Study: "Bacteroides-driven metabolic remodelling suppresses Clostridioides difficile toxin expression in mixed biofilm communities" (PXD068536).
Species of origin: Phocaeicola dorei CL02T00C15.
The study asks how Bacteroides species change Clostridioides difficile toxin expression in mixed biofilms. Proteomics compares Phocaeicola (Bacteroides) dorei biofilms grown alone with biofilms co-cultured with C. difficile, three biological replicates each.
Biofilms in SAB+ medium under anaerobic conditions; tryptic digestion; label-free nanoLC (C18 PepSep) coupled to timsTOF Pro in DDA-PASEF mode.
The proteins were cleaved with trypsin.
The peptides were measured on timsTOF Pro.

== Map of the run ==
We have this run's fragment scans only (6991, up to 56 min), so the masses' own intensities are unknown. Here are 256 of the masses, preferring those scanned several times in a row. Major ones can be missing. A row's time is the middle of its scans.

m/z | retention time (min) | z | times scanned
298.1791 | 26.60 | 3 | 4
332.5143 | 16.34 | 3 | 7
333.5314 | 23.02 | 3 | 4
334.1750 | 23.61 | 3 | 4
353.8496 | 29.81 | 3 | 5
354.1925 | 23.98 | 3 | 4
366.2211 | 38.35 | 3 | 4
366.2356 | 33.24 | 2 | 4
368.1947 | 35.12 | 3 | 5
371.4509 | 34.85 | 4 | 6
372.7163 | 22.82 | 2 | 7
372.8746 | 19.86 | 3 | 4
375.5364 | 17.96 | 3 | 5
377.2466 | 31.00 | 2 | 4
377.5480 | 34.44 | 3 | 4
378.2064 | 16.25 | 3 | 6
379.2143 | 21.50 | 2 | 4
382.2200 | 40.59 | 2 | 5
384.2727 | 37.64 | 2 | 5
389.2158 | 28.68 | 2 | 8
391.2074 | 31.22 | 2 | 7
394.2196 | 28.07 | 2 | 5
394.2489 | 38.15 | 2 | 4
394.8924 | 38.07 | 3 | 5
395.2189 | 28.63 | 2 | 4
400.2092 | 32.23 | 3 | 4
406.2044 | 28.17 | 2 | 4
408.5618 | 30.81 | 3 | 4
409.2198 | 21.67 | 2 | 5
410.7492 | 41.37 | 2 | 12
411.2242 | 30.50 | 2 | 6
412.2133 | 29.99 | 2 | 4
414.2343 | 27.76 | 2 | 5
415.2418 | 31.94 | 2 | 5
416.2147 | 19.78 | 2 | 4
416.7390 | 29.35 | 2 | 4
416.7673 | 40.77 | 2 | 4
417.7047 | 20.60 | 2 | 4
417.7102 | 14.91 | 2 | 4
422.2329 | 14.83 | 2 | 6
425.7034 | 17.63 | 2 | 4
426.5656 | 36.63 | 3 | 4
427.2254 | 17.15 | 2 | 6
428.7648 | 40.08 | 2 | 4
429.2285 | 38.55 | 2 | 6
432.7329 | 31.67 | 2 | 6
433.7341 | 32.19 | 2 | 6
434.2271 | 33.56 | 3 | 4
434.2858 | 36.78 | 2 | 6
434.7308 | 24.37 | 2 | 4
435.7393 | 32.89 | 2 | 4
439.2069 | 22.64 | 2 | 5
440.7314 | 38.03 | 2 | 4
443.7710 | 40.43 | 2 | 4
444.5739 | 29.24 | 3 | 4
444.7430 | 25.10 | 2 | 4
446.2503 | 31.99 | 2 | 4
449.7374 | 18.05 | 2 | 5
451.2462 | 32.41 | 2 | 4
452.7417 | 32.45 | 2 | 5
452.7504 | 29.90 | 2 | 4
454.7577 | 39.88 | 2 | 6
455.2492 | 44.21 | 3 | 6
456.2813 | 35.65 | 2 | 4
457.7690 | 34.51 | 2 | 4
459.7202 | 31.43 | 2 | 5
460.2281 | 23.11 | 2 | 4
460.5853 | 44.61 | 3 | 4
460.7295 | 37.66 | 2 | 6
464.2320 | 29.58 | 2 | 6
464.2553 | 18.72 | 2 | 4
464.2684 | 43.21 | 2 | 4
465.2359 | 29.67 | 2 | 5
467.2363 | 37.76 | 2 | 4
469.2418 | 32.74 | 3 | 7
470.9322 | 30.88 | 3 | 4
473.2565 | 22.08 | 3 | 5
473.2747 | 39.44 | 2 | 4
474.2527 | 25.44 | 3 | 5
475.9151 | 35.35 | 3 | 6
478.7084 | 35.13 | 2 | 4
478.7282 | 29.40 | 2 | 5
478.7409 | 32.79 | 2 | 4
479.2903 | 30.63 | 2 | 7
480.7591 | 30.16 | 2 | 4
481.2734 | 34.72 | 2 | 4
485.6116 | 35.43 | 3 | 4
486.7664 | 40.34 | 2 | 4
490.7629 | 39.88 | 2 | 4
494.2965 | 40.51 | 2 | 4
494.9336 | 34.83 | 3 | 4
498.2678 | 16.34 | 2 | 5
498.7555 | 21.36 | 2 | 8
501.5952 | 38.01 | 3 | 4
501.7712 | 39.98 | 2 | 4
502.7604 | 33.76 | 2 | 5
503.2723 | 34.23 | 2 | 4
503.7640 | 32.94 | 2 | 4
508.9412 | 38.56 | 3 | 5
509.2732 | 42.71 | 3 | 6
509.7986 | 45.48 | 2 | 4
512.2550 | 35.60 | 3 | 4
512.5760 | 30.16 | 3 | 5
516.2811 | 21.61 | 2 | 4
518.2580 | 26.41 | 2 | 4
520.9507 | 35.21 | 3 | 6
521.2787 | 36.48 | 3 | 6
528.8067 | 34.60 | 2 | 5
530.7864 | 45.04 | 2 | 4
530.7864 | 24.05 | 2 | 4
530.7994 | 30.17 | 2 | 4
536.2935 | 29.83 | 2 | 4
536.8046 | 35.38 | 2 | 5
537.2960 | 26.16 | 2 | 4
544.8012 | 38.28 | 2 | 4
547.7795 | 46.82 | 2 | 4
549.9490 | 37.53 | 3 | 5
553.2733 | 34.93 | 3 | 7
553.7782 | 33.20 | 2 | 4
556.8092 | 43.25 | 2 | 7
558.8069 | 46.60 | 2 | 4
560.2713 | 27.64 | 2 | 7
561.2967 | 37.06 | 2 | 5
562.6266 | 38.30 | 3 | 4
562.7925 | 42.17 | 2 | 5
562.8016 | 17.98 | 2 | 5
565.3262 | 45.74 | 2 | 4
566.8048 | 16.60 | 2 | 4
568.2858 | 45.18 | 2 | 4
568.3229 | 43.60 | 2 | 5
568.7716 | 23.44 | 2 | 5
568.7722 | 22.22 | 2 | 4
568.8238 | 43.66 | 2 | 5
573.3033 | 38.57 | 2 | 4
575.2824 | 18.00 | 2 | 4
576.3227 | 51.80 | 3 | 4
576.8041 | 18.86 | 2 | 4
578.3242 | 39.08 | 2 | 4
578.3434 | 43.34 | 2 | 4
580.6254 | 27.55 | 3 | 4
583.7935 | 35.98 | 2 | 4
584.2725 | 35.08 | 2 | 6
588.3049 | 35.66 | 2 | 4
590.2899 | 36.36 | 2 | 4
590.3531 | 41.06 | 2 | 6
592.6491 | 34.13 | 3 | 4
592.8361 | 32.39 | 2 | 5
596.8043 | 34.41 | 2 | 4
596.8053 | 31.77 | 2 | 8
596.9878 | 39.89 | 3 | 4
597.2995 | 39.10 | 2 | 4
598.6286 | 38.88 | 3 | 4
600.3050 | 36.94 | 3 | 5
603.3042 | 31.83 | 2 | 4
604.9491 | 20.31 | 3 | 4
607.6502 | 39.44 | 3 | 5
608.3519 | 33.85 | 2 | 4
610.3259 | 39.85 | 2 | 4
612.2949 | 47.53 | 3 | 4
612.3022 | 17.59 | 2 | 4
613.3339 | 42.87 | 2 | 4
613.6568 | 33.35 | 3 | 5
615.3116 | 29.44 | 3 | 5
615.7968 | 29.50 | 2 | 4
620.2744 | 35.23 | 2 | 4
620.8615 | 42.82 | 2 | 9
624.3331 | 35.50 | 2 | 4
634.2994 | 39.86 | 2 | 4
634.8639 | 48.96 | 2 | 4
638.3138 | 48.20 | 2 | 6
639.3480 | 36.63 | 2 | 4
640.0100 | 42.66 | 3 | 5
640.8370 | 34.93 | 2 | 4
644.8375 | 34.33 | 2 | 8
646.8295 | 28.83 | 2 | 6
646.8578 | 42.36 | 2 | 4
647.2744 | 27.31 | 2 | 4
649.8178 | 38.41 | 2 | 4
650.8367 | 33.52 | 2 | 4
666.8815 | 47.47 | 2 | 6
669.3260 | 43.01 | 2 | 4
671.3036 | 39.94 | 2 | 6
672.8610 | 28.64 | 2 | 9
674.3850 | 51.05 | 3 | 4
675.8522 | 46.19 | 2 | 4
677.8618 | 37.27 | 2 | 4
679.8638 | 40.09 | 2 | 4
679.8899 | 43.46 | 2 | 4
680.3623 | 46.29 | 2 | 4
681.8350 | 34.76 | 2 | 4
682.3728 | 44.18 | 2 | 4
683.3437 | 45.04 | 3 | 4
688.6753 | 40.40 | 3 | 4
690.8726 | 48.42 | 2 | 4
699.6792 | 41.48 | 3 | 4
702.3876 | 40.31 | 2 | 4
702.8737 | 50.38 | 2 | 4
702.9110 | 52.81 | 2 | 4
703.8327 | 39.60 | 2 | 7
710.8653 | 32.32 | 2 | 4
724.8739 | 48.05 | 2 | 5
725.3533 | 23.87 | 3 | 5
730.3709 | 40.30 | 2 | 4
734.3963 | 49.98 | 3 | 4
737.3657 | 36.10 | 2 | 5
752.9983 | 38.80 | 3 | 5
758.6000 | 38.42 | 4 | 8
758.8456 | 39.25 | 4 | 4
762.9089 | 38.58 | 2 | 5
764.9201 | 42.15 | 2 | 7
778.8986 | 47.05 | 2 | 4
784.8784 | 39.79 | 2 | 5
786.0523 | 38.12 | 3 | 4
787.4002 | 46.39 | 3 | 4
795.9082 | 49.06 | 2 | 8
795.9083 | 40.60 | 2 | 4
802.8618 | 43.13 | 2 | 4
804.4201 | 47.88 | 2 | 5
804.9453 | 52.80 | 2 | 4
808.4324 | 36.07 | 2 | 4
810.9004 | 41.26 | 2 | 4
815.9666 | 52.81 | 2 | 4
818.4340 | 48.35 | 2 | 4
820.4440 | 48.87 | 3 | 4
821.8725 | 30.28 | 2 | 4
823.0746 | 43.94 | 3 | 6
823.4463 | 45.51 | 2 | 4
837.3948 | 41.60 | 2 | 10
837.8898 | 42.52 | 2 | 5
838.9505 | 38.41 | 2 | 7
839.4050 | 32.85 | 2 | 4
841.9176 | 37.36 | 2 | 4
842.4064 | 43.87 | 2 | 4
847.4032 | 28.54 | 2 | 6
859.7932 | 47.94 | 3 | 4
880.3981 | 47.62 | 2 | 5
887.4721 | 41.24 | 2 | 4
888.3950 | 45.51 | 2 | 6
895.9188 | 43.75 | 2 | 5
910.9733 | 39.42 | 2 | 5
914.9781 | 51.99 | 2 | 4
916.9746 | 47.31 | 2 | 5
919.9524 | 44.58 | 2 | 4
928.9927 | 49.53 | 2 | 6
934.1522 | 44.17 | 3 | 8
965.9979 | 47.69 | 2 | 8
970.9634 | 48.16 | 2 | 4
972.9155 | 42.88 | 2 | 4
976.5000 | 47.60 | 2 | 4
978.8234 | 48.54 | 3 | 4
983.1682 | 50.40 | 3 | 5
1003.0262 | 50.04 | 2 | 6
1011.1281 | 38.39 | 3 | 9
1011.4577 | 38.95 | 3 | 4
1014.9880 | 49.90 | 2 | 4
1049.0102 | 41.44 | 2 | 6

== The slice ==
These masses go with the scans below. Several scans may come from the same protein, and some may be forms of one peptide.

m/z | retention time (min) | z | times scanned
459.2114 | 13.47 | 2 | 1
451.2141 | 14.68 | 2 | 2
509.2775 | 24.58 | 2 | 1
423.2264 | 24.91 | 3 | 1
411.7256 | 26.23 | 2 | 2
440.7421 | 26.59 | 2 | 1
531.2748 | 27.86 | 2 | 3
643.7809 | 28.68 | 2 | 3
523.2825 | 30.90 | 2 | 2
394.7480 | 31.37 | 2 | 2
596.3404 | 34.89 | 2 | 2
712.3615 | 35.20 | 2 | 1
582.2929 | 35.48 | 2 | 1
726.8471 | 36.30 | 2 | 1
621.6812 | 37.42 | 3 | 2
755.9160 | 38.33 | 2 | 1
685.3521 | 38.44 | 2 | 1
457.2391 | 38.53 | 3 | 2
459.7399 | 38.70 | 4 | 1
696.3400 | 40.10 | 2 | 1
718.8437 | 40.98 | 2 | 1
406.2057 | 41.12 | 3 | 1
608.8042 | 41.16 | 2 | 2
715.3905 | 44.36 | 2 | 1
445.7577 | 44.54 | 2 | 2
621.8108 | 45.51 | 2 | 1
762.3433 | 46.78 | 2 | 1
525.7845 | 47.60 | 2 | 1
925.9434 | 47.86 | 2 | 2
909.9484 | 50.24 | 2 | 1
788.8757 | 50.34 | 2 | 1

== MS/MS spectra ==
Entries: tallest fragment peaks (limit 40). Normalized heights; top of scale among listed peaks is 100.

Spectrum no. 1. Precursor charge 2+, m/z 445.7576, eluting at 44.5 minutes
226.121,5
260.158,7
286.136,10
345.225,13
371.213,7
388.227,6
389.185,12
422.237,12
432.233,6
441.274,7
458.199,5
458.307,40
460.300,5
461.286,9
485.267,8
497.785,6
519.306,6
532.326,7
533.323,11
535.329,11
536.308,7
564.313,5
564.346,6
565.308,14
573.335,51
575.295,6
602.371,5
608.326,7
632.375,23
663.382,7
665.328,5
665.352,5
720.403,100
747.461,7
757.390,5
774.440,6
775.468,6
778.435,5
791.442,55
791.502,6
Annotation: y3 at 345.225, y4 at 458.307, y5 at 573.335, y6 at 720.403, y7 at 791.442
Proposed sequence: VAFDLGLR
Posterior probability: 0.99
Competing matches: none in contention

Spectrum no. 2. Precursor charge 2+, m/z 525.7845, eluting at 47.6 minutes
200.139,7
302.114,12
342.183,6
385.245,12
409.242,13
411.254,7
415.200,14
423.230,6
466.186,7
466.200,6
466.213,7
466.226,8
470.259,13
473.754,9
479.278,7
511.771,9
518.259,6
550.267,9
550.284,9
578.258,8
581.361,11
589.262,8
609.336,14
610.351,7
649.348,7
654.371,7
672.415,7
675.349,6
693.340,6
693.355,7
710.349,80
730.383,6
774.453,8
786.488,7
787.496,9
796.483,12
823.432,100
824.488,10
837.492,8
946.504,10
Annotation: y3 at 409.242, y5 at 710.349, y6 at 823.432, a2 at 200.139, internal LWD at 415.200, internal LWDY at 578.258
Proposed sequence: NILWDYVK
Posterior probability: 0.90
Competing matches: none in contention

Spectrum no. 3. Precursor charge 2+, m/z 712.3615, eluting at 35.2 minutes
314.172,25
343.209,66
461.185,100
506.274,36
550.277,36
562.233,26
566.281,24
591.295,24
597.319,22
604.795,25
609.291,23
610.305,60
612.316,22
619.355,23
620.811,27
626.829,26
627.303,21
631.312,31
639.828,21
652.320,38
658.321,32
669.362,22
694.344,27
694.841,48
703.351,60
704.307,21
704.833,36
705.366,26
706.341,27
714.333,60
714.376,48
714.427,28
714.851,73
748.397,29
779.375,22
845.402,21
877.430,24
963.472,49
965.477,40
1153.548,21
Annotation: y3 at 343.209, y4 at 506.274, y5 at 619.355, y6 at 748.397, y11²⁺ at 627.303, p-H2O²⁺ at 703.351
Proposed sequence: GLTSTSEELYAPR
Posterior probability: 0.99
Competing matches: none in contention

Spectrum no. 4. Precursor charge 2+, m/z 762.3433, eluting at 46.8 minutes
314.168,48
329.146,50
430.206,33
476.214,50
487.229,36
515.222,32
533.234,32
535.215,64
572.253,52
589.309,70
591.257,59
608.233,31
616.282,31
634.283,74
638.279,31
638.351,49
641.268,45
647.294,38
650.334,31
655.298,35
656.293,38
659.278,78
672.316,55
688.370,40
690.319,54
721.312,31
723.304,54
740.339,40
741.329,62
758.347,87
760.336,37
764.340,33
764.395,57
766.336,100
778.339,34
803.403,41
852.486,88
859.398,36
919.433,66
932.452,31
Annotation: y7 at 766.336, b3 at 329.146, b4 at 515.222, b5 at 572.253, b6 at 659.278, b7 at 758.347, b8 at 859.398, y4-H2O at 476.214, b6-H2O at 641.268, b7-H2O at 740.339, b7-NH3 at 741.329, a4 at 487.229, internal WGSV at 430.206
Proposed sequence: VNDWGSVTGNFDVN
Posterior probability: 0.90
Competing matches: none in contention

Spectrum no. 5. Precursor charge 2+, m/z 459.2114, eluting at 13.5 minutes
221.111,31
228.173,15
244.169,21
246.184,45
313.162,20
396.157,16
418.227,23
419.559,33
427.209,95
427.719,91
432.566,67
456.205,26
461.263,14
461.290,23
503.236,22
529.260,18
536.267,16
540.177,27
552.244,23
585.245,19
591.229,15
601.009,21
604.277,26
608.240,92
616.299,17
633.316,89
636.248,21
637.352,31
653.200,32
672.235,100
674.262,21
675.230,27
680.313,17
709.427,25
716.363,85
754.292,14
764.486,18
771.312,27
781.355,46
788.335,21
Annotation: y2 at 246.184, y4 at 418.227, y6 at 633.316, b6 at 672.235, b7 at 771.312, y5-NH3 at 529.260, b5-NH3 at 540.177, b6-CH4SO at 608.240, p-CH4SO²⁺ at 427.209
Proposed sequence: HM[Oxidation]SQGDVK
Posterior probability: 0.95
Competing matches: none in contention

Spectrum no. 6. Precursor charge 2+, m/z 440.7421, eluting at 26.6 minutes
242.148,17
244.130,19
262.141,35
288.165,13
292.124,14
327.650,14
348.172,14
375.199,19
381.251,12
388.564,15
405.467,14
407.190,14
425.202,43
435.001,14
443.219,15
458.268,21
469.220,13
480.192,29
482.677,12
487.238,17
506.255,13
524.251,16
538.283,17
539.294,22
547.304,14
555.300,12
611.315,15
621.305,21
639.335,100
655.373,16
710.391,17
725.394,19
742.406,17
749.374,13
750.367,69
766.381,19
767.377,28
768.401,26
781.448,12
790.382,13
Annotation: y2 at 262.141, y3 at 425.202, y4 at 538.283, y5 at 639.335, b2 at 242.148, y2-H2O at 244.130, y3-H2O at 407.190, y6-H2O at 749.374, y6-NH3 at 750.367, y6-H2O²⁺ at 375.199, internal QTIY at 506.255
Proposed sequence: LQTIYDK
Posterior probability: 0.95
Competing matches: none in contention

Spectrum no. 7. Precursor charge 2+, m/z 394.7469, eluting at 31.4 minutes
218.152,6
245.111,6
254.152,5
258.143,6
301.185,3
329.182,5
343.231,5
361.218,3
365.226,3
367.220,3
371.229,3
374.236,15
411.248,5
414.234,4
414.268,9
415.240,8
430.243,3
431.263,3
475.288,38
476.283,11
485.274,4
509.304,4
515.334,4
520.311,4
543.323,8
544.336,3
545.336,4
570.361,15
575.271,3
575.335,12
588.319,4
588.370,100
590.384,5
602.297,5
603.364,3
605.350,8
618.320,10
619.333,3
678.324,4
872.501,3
Annotation: y2 at 218.152, y4 at 374.236, y5 at 475.288, y6 at 588.370, y6-H2O at 570.361, internal TGV at 258.143, internal TGVA at 329.182, internal LTGV at 371.229
Proposed sequence: SILTGVAK
Posterior probability: 0.98
Competing matches: none in contention

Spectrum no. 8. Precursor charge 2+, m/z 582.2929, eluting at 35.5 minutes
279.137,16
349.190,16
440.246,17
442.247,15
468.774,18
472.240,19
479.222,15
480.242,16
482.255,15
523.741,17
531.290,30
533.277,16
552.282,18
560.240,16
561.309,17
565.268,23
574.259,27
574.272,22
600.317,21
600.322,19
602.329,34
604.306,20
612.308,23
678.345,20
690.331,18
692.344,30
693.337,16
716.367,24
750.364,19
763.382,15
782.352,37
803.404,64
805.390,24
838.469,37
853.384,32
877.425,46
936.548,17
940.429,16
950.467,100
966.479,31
Annotation: y5 at 531.290, y6 at 602.329, y7 at 716.367, y8 at 803.404, y9 at 950.467, b7 at 690.331
Proposed sequence: NVFSNAGALDR
Posterior probability: 0.99
Competing matches: none in contention

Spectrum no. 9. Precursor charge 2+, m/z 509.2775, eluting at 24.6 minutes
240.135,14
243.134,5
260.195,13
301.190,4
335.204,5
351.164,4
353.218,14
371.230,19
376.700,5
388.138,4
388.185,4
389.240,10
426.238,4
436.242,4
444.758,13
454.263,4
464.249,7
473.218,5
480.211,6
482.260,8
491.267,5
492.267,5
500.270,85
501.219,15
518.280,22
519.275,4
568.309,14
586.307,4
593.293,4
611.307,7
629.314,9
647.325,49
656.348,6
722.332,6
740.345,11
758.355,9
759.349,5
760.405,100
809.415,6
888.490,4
Annotation: y2 at 260.195, y3 at 389.240, y4 at 518.280, y5 at 647.325, y6 at 760.405, y7 at 888.490, y7²⁺ at 444.758, b3 at 371.230, b4 at 500.270, b5 at 629.314, b6 at 758.355, y7-NH3²⁺ at 436.242, b2-H2O at 240.135, b3-H2O at 353.218, b4-H2O at 482.260, b5-H2O at 611.307, b6-H2O at 740.345, internal LE at 243.134, internal LEEE at 501.219
Proposed sequence: EKLEEELK
Posterior probability: 0.99
Competing matches: none in contention

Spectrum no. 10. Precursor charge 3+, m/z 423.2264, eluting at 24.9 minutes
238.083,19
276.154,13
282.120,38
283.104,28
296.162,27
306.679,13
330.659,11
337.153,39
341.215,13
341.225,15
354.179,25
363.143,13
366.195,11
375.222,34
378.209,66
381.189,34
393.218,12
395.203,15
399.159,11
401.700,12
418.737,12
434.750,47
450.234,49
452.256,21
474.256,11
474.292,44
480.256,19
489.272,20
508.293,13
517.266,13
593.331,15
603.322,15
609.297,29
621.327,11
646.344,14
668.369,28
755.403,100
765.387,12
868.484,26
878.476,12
Annotation: y2 at 276.154, y3 at 375.222, y4 at 474.292, y6 at 668.369, y7 at 755.403, y7²⁺ at 378.209, y8 at 868.484, y8²⁺ at 434.750, y5-H2O at 593.331, b3-H2O at 283.104, internal SGH at 282.120, internal SGHV at 381.189, internal ISGH at 395.203
Proposed sequence: EGNVISGHVVEK
Posterior probability: 0.99
Competing matches: none in contention

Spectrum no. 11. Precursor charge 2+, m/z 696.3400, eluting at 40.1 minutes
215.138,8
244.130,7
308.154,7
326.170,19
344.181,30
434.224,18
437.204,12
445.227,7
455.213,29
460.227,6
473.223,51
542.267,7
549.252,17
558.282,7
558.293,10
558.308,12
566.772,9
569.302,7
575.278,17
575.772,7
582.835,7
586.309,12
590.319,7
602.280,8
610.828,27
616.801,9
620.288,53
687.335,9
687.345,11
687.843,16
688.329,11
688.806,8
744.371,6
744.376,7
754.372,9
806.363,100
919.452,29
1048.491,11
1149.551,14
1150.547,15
Annotation: y4 at 434.224, y5 at 549.252, y6 at 620.288, y7 at 806.363, y8 at 919.452, y8²⁺ at 460.227, y9 at 1048.491, y10 at 1149.551, y10²⁺ at 575.278, b3 at 344.181, b4 at 473.223, b5 at 586.309, y6-H2O at 602.280, b3-H2O at 326.170, b4-H2O at 455.213, b6-H2O at 754.372, a2 at 215.138, a4 at 445.227, a5 at 558.308, p-H2O²⁺ at 687.335, y10 iso1 at 1150.547
Proposed sequence: EITEIWADGTEK
Posterior probability: 0.99
Competing matches: none in contention

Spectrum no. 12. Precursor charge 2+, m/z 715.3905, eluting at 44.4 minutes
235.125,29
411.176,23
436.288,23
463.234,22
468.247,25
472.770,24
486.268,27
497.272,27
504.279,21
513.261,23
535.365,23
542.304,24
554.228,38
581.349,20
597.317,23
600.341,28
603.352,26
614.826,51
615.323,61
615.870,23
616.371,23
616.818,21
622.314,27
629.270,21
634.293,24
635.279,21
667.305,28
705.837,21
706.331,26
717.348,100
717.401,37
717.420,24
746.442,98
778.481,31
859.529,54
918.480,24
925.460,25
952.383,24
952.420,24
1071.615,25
Annotation: y8 at 746.442, y9 at 859.529, b7-NH3 at 554.228, b8-NH3 at 667.305
Proposed sequence: GNGGGDLLTLGAGISK
Posterior probability: 0.60
Competing matches: none in contention

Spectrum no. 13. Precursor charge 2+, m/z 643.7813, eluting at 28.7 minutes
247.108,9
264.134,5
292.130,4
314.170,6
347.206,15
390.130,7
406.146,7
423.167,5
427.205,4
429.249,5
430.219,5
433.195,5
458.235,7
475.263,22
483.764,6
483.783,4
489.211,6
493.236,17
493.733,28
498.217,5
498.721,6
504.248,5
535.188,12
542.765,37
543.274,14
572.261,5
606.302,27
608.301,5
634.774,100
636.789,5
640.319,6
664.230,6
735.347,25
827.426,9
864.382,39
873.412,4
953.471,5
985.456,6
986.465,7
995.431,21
Annotation: y3 at 347.206, y4 at 475.263, y5 at 606.302, y6 at 735.347, y7 at 864.382, y8 at 995.431, y8²⁺ at 498.217, b2 at 292.130, b3 at 423.167, y4-NH3 at 458.235, y8-H2O²⁺ at 489.211, b3-NH3 at 406.146, b4-NH3 at 535.188, b5-NH3 at 664.230, a2 at 264.134, p-H2O²⁺ at 634.774, y8²⁺ iso1 at 498.721
Proposed sequence: QYMEEMQATR
Posterior probability: 0.99
Competing matches: none in contention

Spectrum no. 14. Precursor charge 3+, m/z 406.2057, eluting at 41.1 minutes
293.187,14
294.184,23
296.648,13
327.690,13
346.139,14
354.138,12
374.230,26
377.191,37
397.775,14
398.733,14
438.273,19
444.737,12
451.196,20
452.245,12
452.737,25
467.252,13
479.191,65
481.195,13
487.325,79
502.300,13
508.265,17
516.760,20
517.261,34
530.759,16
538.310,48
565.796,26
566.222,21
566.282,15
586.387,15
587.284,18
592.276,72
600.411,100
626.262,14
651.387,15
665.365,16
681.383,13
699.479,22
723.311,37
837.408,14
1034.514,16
Annotation: y2 at 294.184, y4 at 538.310, y5 at 651.387, y7²⁺ at 452.245, y8²⁺ at 516.760, b5 at 566.222
Proposed sequence: SPEDHLMLFK
Posterior probability: 0.90
Competing matches: none in contention

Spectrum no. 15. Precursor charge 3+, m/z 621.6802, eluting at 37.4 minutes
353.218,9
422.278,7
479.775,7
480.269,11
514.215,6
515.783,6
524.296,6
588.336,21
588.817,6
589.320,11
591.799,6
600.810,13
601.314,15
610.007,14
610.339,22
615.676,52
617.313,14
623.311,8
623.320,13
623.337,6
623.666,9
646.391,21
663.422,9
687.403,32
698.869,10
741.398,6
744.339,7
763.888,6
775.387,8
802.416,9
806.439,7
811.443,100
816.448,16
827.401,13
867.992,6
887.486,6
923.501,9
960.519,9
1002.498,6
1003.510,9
Annotation: y5 at 588.336, y6 at 687.403, y7 at 816.448, y8 at 887.486, y11²⁺ at 600.810, y13²⁺ at 698.869, y15²⁺ at 811.443, y16²⁺ at 867.992, b6 at 663.422, b10²⁺ at 524.296, b11²⁺ at 588.817, b15²⁺ at 802.416, y11-H2O²⁺ at 591.799, b6-NH3 at 646.391, b9-H2O²⁺ at 479.775, b9-NH3²⁺ at 480.269, b10-NH3²⁺ at 515.783, p-H2O³⁺ at 615.676, internal PKPV at 422.278, internal PTDAE at 514.215, y11²⁺ iso1 at 601.314
Proposed sequence: QIPKPVPTDAEVEQAIK
Posterior probability: 0.99
Competing matches: none in contention

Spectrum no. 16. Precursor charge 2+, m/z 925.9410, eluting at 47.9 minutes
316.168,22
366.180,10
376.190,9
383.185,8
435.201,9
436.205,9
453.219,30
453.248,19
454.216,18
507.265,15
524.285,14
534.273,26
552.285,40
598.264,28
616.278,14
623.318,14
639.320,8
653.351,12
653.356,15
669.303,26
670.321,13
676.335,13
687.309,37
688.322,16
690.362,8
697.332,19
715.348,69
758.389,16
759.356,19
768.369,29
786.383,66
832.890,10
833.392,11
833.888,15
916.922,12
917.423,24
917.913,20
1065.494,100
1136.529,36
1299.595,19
Annotation: y4 at 376.190, y7 at 676.335, y10 at 1065.494, y11 at 1136.529, y12 at 1299.595, y14²⁺ at 759.356, y15²⁺ at 832.890, b5 at 552.285, b6 at 715.348, b7 at 786.383, b3-H2O at 316.168, b5-H2O at 534.273, b6-H2O at 697.332, b7-H2O at 768.369, a5 at 524.285, a7 at 758.389, p-H2O²⁺ at 916.922, p-NH3²⁺ at 917.423, internal FFA at 366.180, y15²⁺ iso1 at 833.392, y15²⁺ iso2 at 833.888
Proposed sequence: VSFFAYAPYESNVSGGR
Posterior probability: 0.90
Competing matches: none in contention

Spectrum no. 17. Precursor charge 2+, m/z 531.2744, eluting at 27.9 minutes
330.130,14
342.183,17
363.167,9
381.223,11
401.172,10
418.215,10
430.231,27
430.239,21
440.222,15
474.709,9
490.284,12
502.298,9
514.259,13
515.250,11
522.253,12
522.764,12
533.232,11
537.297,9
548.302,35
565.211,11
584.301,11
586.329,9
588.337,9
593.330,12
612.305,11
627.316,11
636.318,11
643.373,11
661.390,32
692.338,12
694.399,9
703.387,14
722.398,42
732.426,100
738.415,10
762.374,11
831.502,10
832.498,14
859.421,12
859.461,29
Annotation: y5 at 548.302, y6 at 661.390, y7 at 732.426, y8 at 831.502, b3 at 330.130, b4 at 401.172, b5 at 514.259, y6-H2O at 643.373, p-NH3²⁺ at 522.764
Proposed sequence: DDVAINSVTK
Posterior probability: 0.90
Competing matches: none in contention

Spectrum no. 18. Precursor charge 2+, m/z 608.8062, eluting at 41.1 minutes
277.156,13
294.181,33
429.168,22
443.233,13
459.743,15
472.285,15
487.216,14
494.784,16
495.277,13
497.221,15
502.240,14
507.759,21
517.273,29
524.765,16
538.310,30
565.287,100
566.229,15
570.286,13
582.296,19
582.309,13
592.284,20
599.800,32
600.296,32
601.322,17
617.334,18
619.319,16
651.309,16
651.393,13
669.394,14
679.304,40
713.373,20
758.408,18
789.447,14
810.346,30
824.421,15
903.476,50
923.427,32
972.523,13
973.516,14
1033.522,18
Same neutral mass as scan 14, at another charge and at about the same time. Shared peaks include scan 14's b5, y2, y4 and y5.
Annotation: y2 at 294.181, y4 at 538.310, y5 at 651.393, y7 at 903.476, y9²⁺ at 565.287, b4 at 429.168, b5 at 566.229, b6 at 679.304, b7 at 810.346, b8 at 923.427, y2-NH3 at 277.156, y7-H2O²⁺ at 443.233, y8-H2O²⁺ at 507.759, a6 at 651.309, p-H2O²⁺ at 599.800, p-NH3²⁺ at 600.296, internal HLML at 495.277, internal DHLM at 497.221
Proposed sequence: SPEDHLMLFK
Posterior probability: 0.99
Competing matches: none in contention

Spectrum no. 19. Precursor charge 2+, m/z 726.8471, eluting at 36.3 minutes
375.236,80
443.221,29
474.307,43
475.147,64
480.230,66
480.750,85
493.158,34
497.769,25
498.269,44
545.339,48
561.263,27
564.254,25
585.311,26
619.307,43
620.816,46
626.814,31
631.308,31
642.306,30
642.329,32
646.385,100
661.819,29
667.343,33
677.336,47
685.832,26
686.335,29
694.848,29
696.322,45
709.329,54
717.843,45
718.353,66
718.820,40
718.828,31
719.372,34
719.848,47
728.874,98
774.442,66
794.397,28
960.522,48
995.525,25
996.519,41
Annotation: y3 at 375.236, y4 at 474.307, y5 at 545.339, y6 at 646.385, y7 at 774.442, y8 at 960.522, b4 at 493.158, b4-H2O at 475.147, p-H2O²⁺ at 717.843
Proposed sequence: ESEM[Oxidation]WQTAVTVR
Posterior probability: 0.99
Competing matches: none in contention

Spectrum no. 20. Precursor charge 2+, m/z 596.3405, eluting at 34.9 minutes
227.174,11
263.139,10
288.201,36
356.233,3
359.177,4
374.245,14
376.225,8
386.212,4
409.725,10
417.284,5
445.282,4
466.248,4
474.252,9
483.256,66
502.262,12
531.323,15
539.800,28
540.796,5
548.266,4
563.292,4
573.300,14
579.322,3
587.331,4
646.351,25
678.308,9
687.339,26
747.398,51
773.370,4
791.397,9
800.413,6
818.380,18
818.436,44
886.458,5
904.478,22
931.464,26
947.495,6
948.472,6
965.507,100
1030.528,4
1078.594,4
Annotation: y2 at 288.201, y4 at 531.323, y5 at 646.351, y6 at 747.398, y7 at 818.436, y7²⁺ at 409.725, y8 at 965.507, y8²⁺ at 483.256, y9 at 1078.594, y9²⁺ at 539.800, b2 at 227.174, b3 at 374.245, b4 at 445.282, b8 at 904.478, y7-H2O at 800.413, y8-H2O at 947.495, y8-NH3 at 948.472, y8-H2O²⁺ at 474.252, b3-H2O at 356.233, b8-H2O at 886.458, a4 at 417.284, p-H2O²⁺ at 587.331
Proposed sequence: IIFATDKDLR
Posterior probability: 0.99
Competing matches: none in contention

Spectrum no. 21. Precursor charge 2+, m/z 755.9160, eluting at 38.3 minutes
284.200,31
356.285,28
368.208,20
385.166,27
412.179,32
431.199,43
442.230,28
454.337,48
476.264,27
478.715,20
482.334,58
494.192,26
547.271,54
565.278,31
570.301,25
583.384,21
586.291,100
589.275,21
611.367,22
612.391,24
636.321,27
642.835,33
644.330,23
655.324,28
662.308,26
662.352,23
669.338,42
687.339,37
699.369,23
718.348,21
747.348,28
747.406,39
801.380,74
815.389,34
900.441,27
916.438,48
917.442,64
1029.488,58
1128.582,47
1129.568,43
Annotation: y5 at 586.291, y6 at 687.339, y7 at 801.380, y8 at 900.441, y9 at 1029.488, y10 at 1128.582, y12²⁺ at 642.835, y13²⁺ at 699.369, b3 at 284.200, b5 at 482.334, b6 at 611.367, y6-H2O at 669.338, a5 at 454.337, p-NH3²⁺ at 747.406, internal PDQA at 412.179, internal VEVN at 442.230
Proposed sequence: IIGVVEVNTPDQAR
Posterior probability: 0.99
Competing matches: none in contention

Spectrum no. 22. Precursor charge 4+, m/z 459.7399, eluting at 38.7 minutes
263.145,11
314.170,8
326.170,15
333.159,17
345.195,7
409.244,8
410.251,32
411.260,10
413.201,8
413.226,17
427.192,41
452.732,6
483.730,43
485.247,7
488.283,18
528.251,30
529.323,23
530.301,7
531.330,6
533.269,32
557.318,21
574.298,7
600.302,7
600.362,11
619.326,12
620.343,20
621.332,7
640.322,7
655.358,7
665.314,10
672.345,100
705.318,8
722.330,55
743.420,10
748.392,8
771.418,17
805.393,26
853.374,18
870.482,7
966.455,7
Annotation: y3 at 413.226, y4 at 528.251, y5 at 665.314, y5²⁺ at 333.159, y6 at 722.330, y7 at 853.374, y7²⁺ at 427.192, y8 at 966.455, y8²⁺ at 483.730, y9²⁺ at 533.269, y11²⁺ at 640.322, b4 at 410.251, b5 at 557.318, b6 at 672.345, b7 at 771.418, b8 at 870.482, a5 at 529.323, a7 at 743.420, internal DVV at 314.170
Proposed sequence: RVPGFDVVLMGHDHTR
Posterior probability: 0.99
Competing matches: none in contention

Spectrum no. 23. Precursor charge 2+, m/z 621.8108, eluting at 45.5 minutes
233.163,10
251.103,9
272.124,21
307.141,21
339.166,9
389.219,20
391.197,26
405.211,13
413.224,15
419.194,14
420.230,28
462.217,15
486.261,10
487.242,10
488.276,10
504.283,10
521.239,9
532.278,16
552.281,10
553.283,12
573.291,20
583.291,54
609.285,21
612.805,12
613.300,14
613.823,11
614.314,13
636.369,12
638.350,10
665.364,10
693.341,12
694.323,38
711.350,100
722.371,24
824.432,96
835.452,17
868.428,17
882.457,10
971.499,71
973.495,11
Annotation: y4 at 462.217, y5 at 609.285, y6 at 722.371, y7 at 835.452, a2 at 251.103, p-NH3²⁺ at 612.805
Proposed sequence: DYQLLFGEEK via the M+1 peak
Posterior probability: 0.85
Competing matches: none in contention

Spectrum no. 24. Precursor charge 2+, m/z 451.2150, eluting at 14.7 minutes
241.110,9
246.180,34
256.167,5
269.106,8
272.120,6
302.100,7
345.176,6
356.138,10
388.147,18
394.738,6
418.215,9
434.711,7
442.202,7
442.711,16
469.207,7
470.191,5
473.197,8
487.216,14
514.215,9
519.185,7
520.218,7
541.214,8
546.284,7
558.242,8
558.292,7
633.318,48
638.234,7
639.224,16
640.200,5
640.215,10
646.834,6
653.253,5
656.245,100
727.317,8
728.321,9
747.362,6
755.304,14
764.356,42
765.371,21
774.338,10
Relative to scan 5, this peptide measures about 15.99 Da lighter. The peaks in common include scan 5's y2 and y6. Moved by the same mass: that scan's b6 to 656.245, b7 to 755.304.
Annotation: y2 at 246.180, y5 at 546.284, y6 at 633.318, y7 at 764.356, b2 at 269.106, b3 at 356.138, b5 at 541.214, b6 at 656.245, b7 at 755.304, b6-H2O at 638.234, b6-NH3 at 639.224, a2 at 241.110, a7 at 727.317, p-H2O²⁺ at 442.202, internal SQGD at 388.147
Proposed sequence: HMSQGDVK
Posterior probability: 0.99
Competing matches: none in contention

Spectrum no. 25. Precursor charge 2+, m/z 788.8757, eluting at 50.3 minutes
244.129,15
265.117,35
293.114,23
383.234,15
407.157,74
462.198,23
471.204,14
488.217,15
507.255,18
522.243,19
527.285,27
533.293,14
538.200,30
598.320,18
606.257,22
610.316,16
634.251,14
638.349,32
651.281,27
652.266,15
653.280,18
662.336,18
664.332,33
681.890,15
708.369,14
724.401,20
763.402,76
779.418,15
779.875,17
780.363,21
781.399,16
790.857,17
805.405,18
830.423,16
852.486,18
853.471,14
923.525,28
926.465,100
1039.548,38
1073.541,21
Annotation: y5 at 533.293, y6 at 664.332, y7 at 763.402, y8 at 926.465, y9 at 1039.548, b2 at 293.114, b3 at 407.157, b4 at 538.200, b5 at 651.281, b5-NH3 at 634.251, a2 at 265.117, p-H2O²⁺ at 779.875, p-NH3²⁺ at 780.363, internal ENML at 488.217
Proposed sequence: YENMLYVMELSGK
Posterior probability: 0.99
Competing matches: none in contention

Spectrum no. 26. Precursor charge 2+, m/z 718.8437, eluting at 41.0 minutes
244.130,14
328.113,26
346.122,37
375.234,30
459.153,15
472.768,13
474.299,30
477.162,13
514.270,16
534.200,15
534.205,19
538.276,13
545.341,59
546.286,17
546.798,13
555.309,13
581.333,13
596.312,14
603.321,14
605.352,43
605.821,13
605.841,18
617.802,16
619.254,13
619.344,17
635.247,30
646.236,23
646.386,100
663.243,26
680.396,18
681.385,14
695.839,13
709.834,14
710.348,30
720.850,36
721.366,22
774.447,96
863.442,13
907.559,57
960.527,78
Against scan 19, the neutral mass is about 16.01 Da lighter. Shared peaks include scan 19's y3, y4, y5, y6, y7 and y8. Moved by the same mass: that scan's b4 to 477.162.
Annotation: y3 at 375.234, y4 at 474.299, y5 at 545.341, y6 at 646.386, y7 at 774.447, y8 at 960.527, y9²⁺ at 546.286, b3 at 346.122, b4 at 477.162, b5 at 663.243, b3-H2O at 328.113, b4-H2O at 459.153, a5 at 635.247, p-H2O²⁺ at 709.834, internal SEMW at 534.200
Proposed sequence: ESEMWQTAVTVR
Posterior probability: 0.99
Competing matches: none in contention

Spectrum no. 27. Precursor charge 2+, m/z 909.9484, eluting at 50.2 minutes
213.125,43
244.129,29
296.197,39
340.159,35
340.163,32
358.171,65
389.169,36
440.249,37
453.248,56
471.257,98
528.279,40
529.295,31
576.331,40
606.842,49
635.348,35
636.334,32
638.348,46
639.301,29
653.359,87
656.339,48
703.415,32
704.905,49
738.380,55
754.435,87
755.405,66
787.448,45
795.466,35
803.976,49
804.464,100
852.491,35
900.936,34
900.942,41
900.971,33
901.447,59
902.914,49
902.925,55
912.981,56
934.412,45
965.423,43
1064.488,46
Annotation: y9 at 965.423, y10 at 1064.488, b4 at 358.171, b5 at 471.257, b6 at 528.279, b7 at 656.339, b8 at 755.405, b4-H2O at 340.163, b5-H2O at 453.248, b7-NH3 at 639.301, b8-NH3 at 738.380, p-H2O²⁺ at 900.942, p-NH3²⁺ at 901.447
Proposed sequence: SGNVLGQVVEDASMDVAK
Posterior probability: 0.85
Competing matches: none in contention

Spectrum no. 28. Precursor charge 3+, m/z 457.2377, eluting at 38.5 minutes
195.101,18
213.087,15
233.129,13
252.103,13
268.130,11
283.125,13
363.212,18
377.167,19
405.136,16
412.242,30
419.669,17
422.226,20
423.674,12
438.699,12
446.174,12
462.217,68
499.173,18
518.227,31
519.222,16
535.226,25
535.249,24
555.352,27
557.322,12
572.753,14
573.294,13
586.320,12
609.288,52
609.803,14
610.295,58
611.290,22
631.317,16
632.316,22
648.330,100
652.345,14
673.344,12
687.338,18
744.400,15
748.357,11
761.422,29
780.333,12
Annotation: y4 at 462.217, y5 at 609.288, b4 at 535.249, b4²⁺ at 268.130, b5 at 648.330, b6 at 761.422, b4-NH3 at 518.227, b5-NH3 at 631.317, b6-NH3 at 744.400
Proposed sequence: KDYQLLFGEEK
Posterior probability: 0.90
Competing matches: none in contention

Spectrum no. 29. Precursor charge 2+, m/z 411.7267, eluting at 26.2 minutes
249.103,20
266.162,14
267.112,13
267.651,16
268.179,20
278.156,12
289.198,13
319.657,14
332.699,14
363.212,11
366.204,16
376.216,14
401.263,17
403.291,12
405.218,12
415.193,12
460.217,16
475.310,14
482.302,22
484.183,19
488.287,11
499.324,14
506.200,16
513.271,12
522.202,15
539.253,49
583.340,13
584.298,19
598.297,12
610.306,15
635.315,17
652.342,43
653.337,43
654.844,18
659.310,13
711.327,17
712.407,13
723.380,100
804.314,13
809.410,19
Annotation: y4 at 539.253, y5 at 652.342, y6 at 723.380, y5-NH3 at 635.315
Proposed sequence: VALNSYR
Posterior probability: 0.95
Competing matches: none in contention

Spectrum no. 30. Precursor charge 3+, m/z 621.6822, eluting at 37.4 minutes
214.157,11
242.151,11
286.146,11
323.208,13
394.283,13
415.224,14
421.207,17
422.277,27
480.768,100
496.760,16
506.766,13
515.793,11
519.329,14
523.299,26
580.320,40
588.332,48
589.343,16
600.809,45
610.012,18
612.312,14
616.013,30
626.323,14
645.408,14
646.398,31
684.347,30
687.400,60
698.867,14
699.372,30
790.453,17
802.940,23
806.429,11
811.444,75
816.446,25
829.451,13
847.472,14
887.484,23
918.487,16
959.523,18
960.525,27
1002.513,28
The same precursor as scan 15 and at about the same time. Shared peaks include that scan's y5, y6, y7, y8, y11²⁺, y13²⁺ and y15²⁺.
Annotation: y5 at 588.332, y6 at 687.400, y7 at 816.446, y8 at 887.484, y9 at 1002.513, y11²⁺ at 600.809, y13²⁺ at 698.867, y15²⁺ at 811.444, b2 at 242.151, y15-NH3²⁺ at 802.940, b6-H2O at 645.408, b6-NH3 at 646.398, b6-H2O²⁺ at 323.208, b9-NH3 at 959.523, a2 at 214.157, p-NH3³⁺ at 616.013, internal PKPV at 422.277, internal PKPVP at 519.329
Proposed sequence: QIPKPVPTDAEVEQAIK
Posterior probability: 0.99
Competing matches: none in contention

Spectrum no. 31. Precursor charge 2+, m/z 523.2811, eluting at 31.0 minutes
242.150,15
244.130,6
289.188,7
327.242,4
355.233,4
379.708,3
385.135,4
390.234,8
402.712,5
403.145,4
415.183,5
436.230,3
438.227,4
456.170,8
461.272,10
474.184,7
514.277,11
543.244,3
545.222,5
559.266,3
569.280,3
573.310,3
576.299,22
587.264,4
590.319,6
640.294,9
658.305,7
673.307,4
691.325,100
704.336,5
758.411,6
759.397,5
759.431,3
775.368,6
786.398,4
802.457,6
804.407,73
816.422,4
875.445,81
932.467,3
Annotation: y3 at 289.188, y4 at 390.234, y5 at 461.272, y6 at 576.299, y7 at 691.325, y8 at 804.407, y8²⁺ at 402.712, y9 at 875.445, y9²⁺ at 438.227, b3 at 242.150, b4 at 355.233, y6-NH3 at 559.266, y7-H2O at 673.307, y8-H2O at 786.398, p-H2O²⁺ at 514.277, internal ATA at 244.130, internal DDAT at 403.145, internal ALDD at 415.183
Proposed sequence: GLALDDATAAK
Posterior probability: 0.99
Competing matches: none in contention

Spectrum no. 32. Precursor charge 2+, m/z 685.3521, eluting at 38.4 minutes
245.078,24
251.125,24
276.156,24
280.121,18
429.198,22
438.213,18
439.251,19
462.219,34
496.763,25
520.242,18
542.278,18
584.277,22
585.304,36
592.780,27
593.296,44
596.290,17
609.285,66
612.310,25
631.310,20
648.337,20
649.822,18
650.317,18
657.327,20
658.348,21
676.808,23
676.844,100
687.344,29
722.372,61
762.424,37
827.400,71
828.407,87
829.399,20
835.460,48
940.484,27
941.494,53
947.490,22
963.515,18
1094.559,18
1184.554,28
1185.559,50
Same neutral mass as scan 28, in a different charge state and at about the same time. The peaks in common include scan 28's b5, y4 and y5.
Annotation: y2 at 276.156, y4 at 462.219, y5 at 609.285, y6 at 722.372, y7 at 835.460, y8 at 963.515, b5 at 648.337, b9 at 1094.559, b5-NH3 at 631.310, p-NH3²⁺ at 676.844, internal DYQL at 520.242
Proposed sequence: KDYQLLFGEEK
Posterior probability: 0.99
Competing matches: none in contention

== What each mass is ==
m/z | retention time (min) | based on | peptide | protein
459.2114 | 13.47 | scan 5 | HM[Oxidation]SQGDVK | Uncharacterized protein (A0A854LJY6)
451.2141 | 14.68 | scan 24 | HMSQGDVK | Uncharacterized protein (A0A854LJY6)
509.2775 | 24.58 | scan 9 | EKLEEELK | ilvC
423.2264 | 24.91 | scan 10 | EGNVISGHVVEK | TonB-dependent receptor (A0AA95HY19)
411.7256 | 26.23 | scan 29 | VALNSYR | Bifunctional metallophosphatase/5'-nucleotidase (A0AA95HYB3)
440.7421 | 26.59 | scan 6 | LQTIYDK | DUF4923 family protein (A0A4Q5HNS5)
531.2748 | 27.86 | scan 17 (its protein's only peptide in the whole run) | DDVAINSVTK | DUF5024 domain-containing protein (A0AA95KSM5) (rests on one peptide)
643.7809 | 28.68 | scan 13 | QYMEEMQATR | Uncharacterized protein (A0A854LJY6)
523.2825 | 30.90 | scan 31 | GLALDDATAAK | Uncharacterized protein (A0A854LJY6)
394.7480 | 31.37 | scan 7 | SILTGVAK | DUF4923 family protein (A0A4Q5HNS5)
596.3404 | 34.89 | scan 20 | IIFATDKDLR | Bifunctional metallophosphatase/5'-nucleotidase (A0AA95HYB3)
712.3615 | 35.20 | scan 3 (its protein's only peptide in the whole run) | GLTSTSEELYAPR | RagB/SusD family nutrient uptake outer membrane protein (A0A1Y4PM16) (rests on one peptide)
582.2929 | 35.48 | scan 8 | NVFSNAGALDR | V-type ATP synthase subunit B (A0A412YRZ9)
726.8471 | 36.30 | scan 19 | ESEM[Oxidation]WQTAVTVR | ilvC
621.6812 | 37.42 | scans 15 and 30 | QIPKPVPTDAEVEQAIK | Uncharacterized protein (A0A854LJY6)
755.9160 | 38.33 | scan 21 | IIGVVEVNTPDQAR | Acetyl-CoA hydrolase (A0A076IJ84)
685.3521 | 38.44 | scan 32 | KDYQLLFGEEK | Bifunctional metallophosphatase/5'-nucleotidase (A0AA95HYB3)
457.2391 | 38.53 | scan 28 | KDYQLLFGEEK | Bifunctional metallophosphatase/5'-nucleotidase (A0AA95HYB3)
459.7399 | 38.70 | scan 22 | RVPGFDVVLMGHDHTR | Bifunctional metallophosphatase/5'-nucleotidase (A0AA95HYB3)
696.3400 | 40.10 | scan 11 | EITEIWADGTEK | Uncharacterized protein (A0AA37P130)
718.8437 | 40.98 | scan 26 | ESEMWQTAVTVR | ilvC
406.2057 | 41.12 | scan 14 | SPEDHLMLFK | Bifunctional metallophosphatase/5'-nucleotidase (A0AA95HYB3)
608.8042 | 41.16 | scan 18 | SPEDHLMLFK | Bifunctional metallophosphatase/5'-nucleotidase (A0AA95HYB3)
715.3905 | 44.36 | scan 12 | GNGGGDLLTLGAGISK (uncertain) | Bifunctional metallophosphatase/5'-nucleotidase (A0AA95HYB3), if the peptide is right
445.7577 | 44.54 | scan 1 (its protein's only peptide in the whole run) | VAFDLGLR | rpsK (rests on one peptide)
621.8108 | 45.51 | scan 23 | DYQLLFGEEK via the M+1 peak | Bifunctional metallophosphatase/5'-nucleotidase (A0AA95HYB3)
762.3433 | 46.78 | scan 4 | VNDWGSVTGNFDVN | Uncharacterized protein (A0AA37P130)
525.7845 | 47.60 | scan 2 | NILWDYVK | Acetyl-CoA hydrolase (A0A076IJ84)
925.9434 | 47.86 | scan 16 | VSFFAYAPYESNVSGGR | Uncharacterized protein (A0AA37P130)
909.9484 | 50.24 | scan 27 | SGNVLGQVVEDASMDVAK | Bifunctional metallophosphatase/5'-nucleotidase (A0AA95HYB3)
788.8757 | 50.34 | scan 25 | YENMLYVMELSGK | Bifunctional metallophosphatase/5'-nucleotidase (A0AA95HYB3)

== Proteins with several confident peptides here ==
- Scans 2 and 21: 2 peptides of Acetyl-CoA hydrolase (CE91St7_13650, A0A076IJ84). These scans cover residues 206-219 and 454-461 of its 497 residues.
- Scans 4, 11 and 16: 3 peptides of Uncharacterized protein (CE91St7_10100, A0AA37P130). These scans cover residues 120-136, 279-290 and 402-415 of its 415 residues.
- Scans 5, 13, 15, 24, 30 and 31: 4 peptides of Uncharacterized protein (GKD17_05140, A0A854LJY6). These scans cover residues 53-63, 70-79, 96-112 and 174-181 of its 182 residues.
- Scans 6 and 7: 2 peptides of DUF4923 family protein (F2Y51_14485, A0A4Q5HNS5). These scans cover residues 30-37 and 85-91 of its 198 residues.
- Scans 9, 19 and 26: 2 peptides of Ketol-acid reductoisomerase (ilvC, A0A076ILH9). These scans cover residues 318-325 and 329-340 of its 347 residues.
- Scans 14, 18, 20, 22, 23, 25, 27, 28, 29 and 32: 8 peptides of Bifunctional metallophosphatase/5'-nucleotidase (QNN11_10980, A0AA95HYB3). These scans cover residues 224-257, 399-411, 430-439, 496-502, 525-534 and 569-579 of its 580 residues. Scan 12 may belong here too.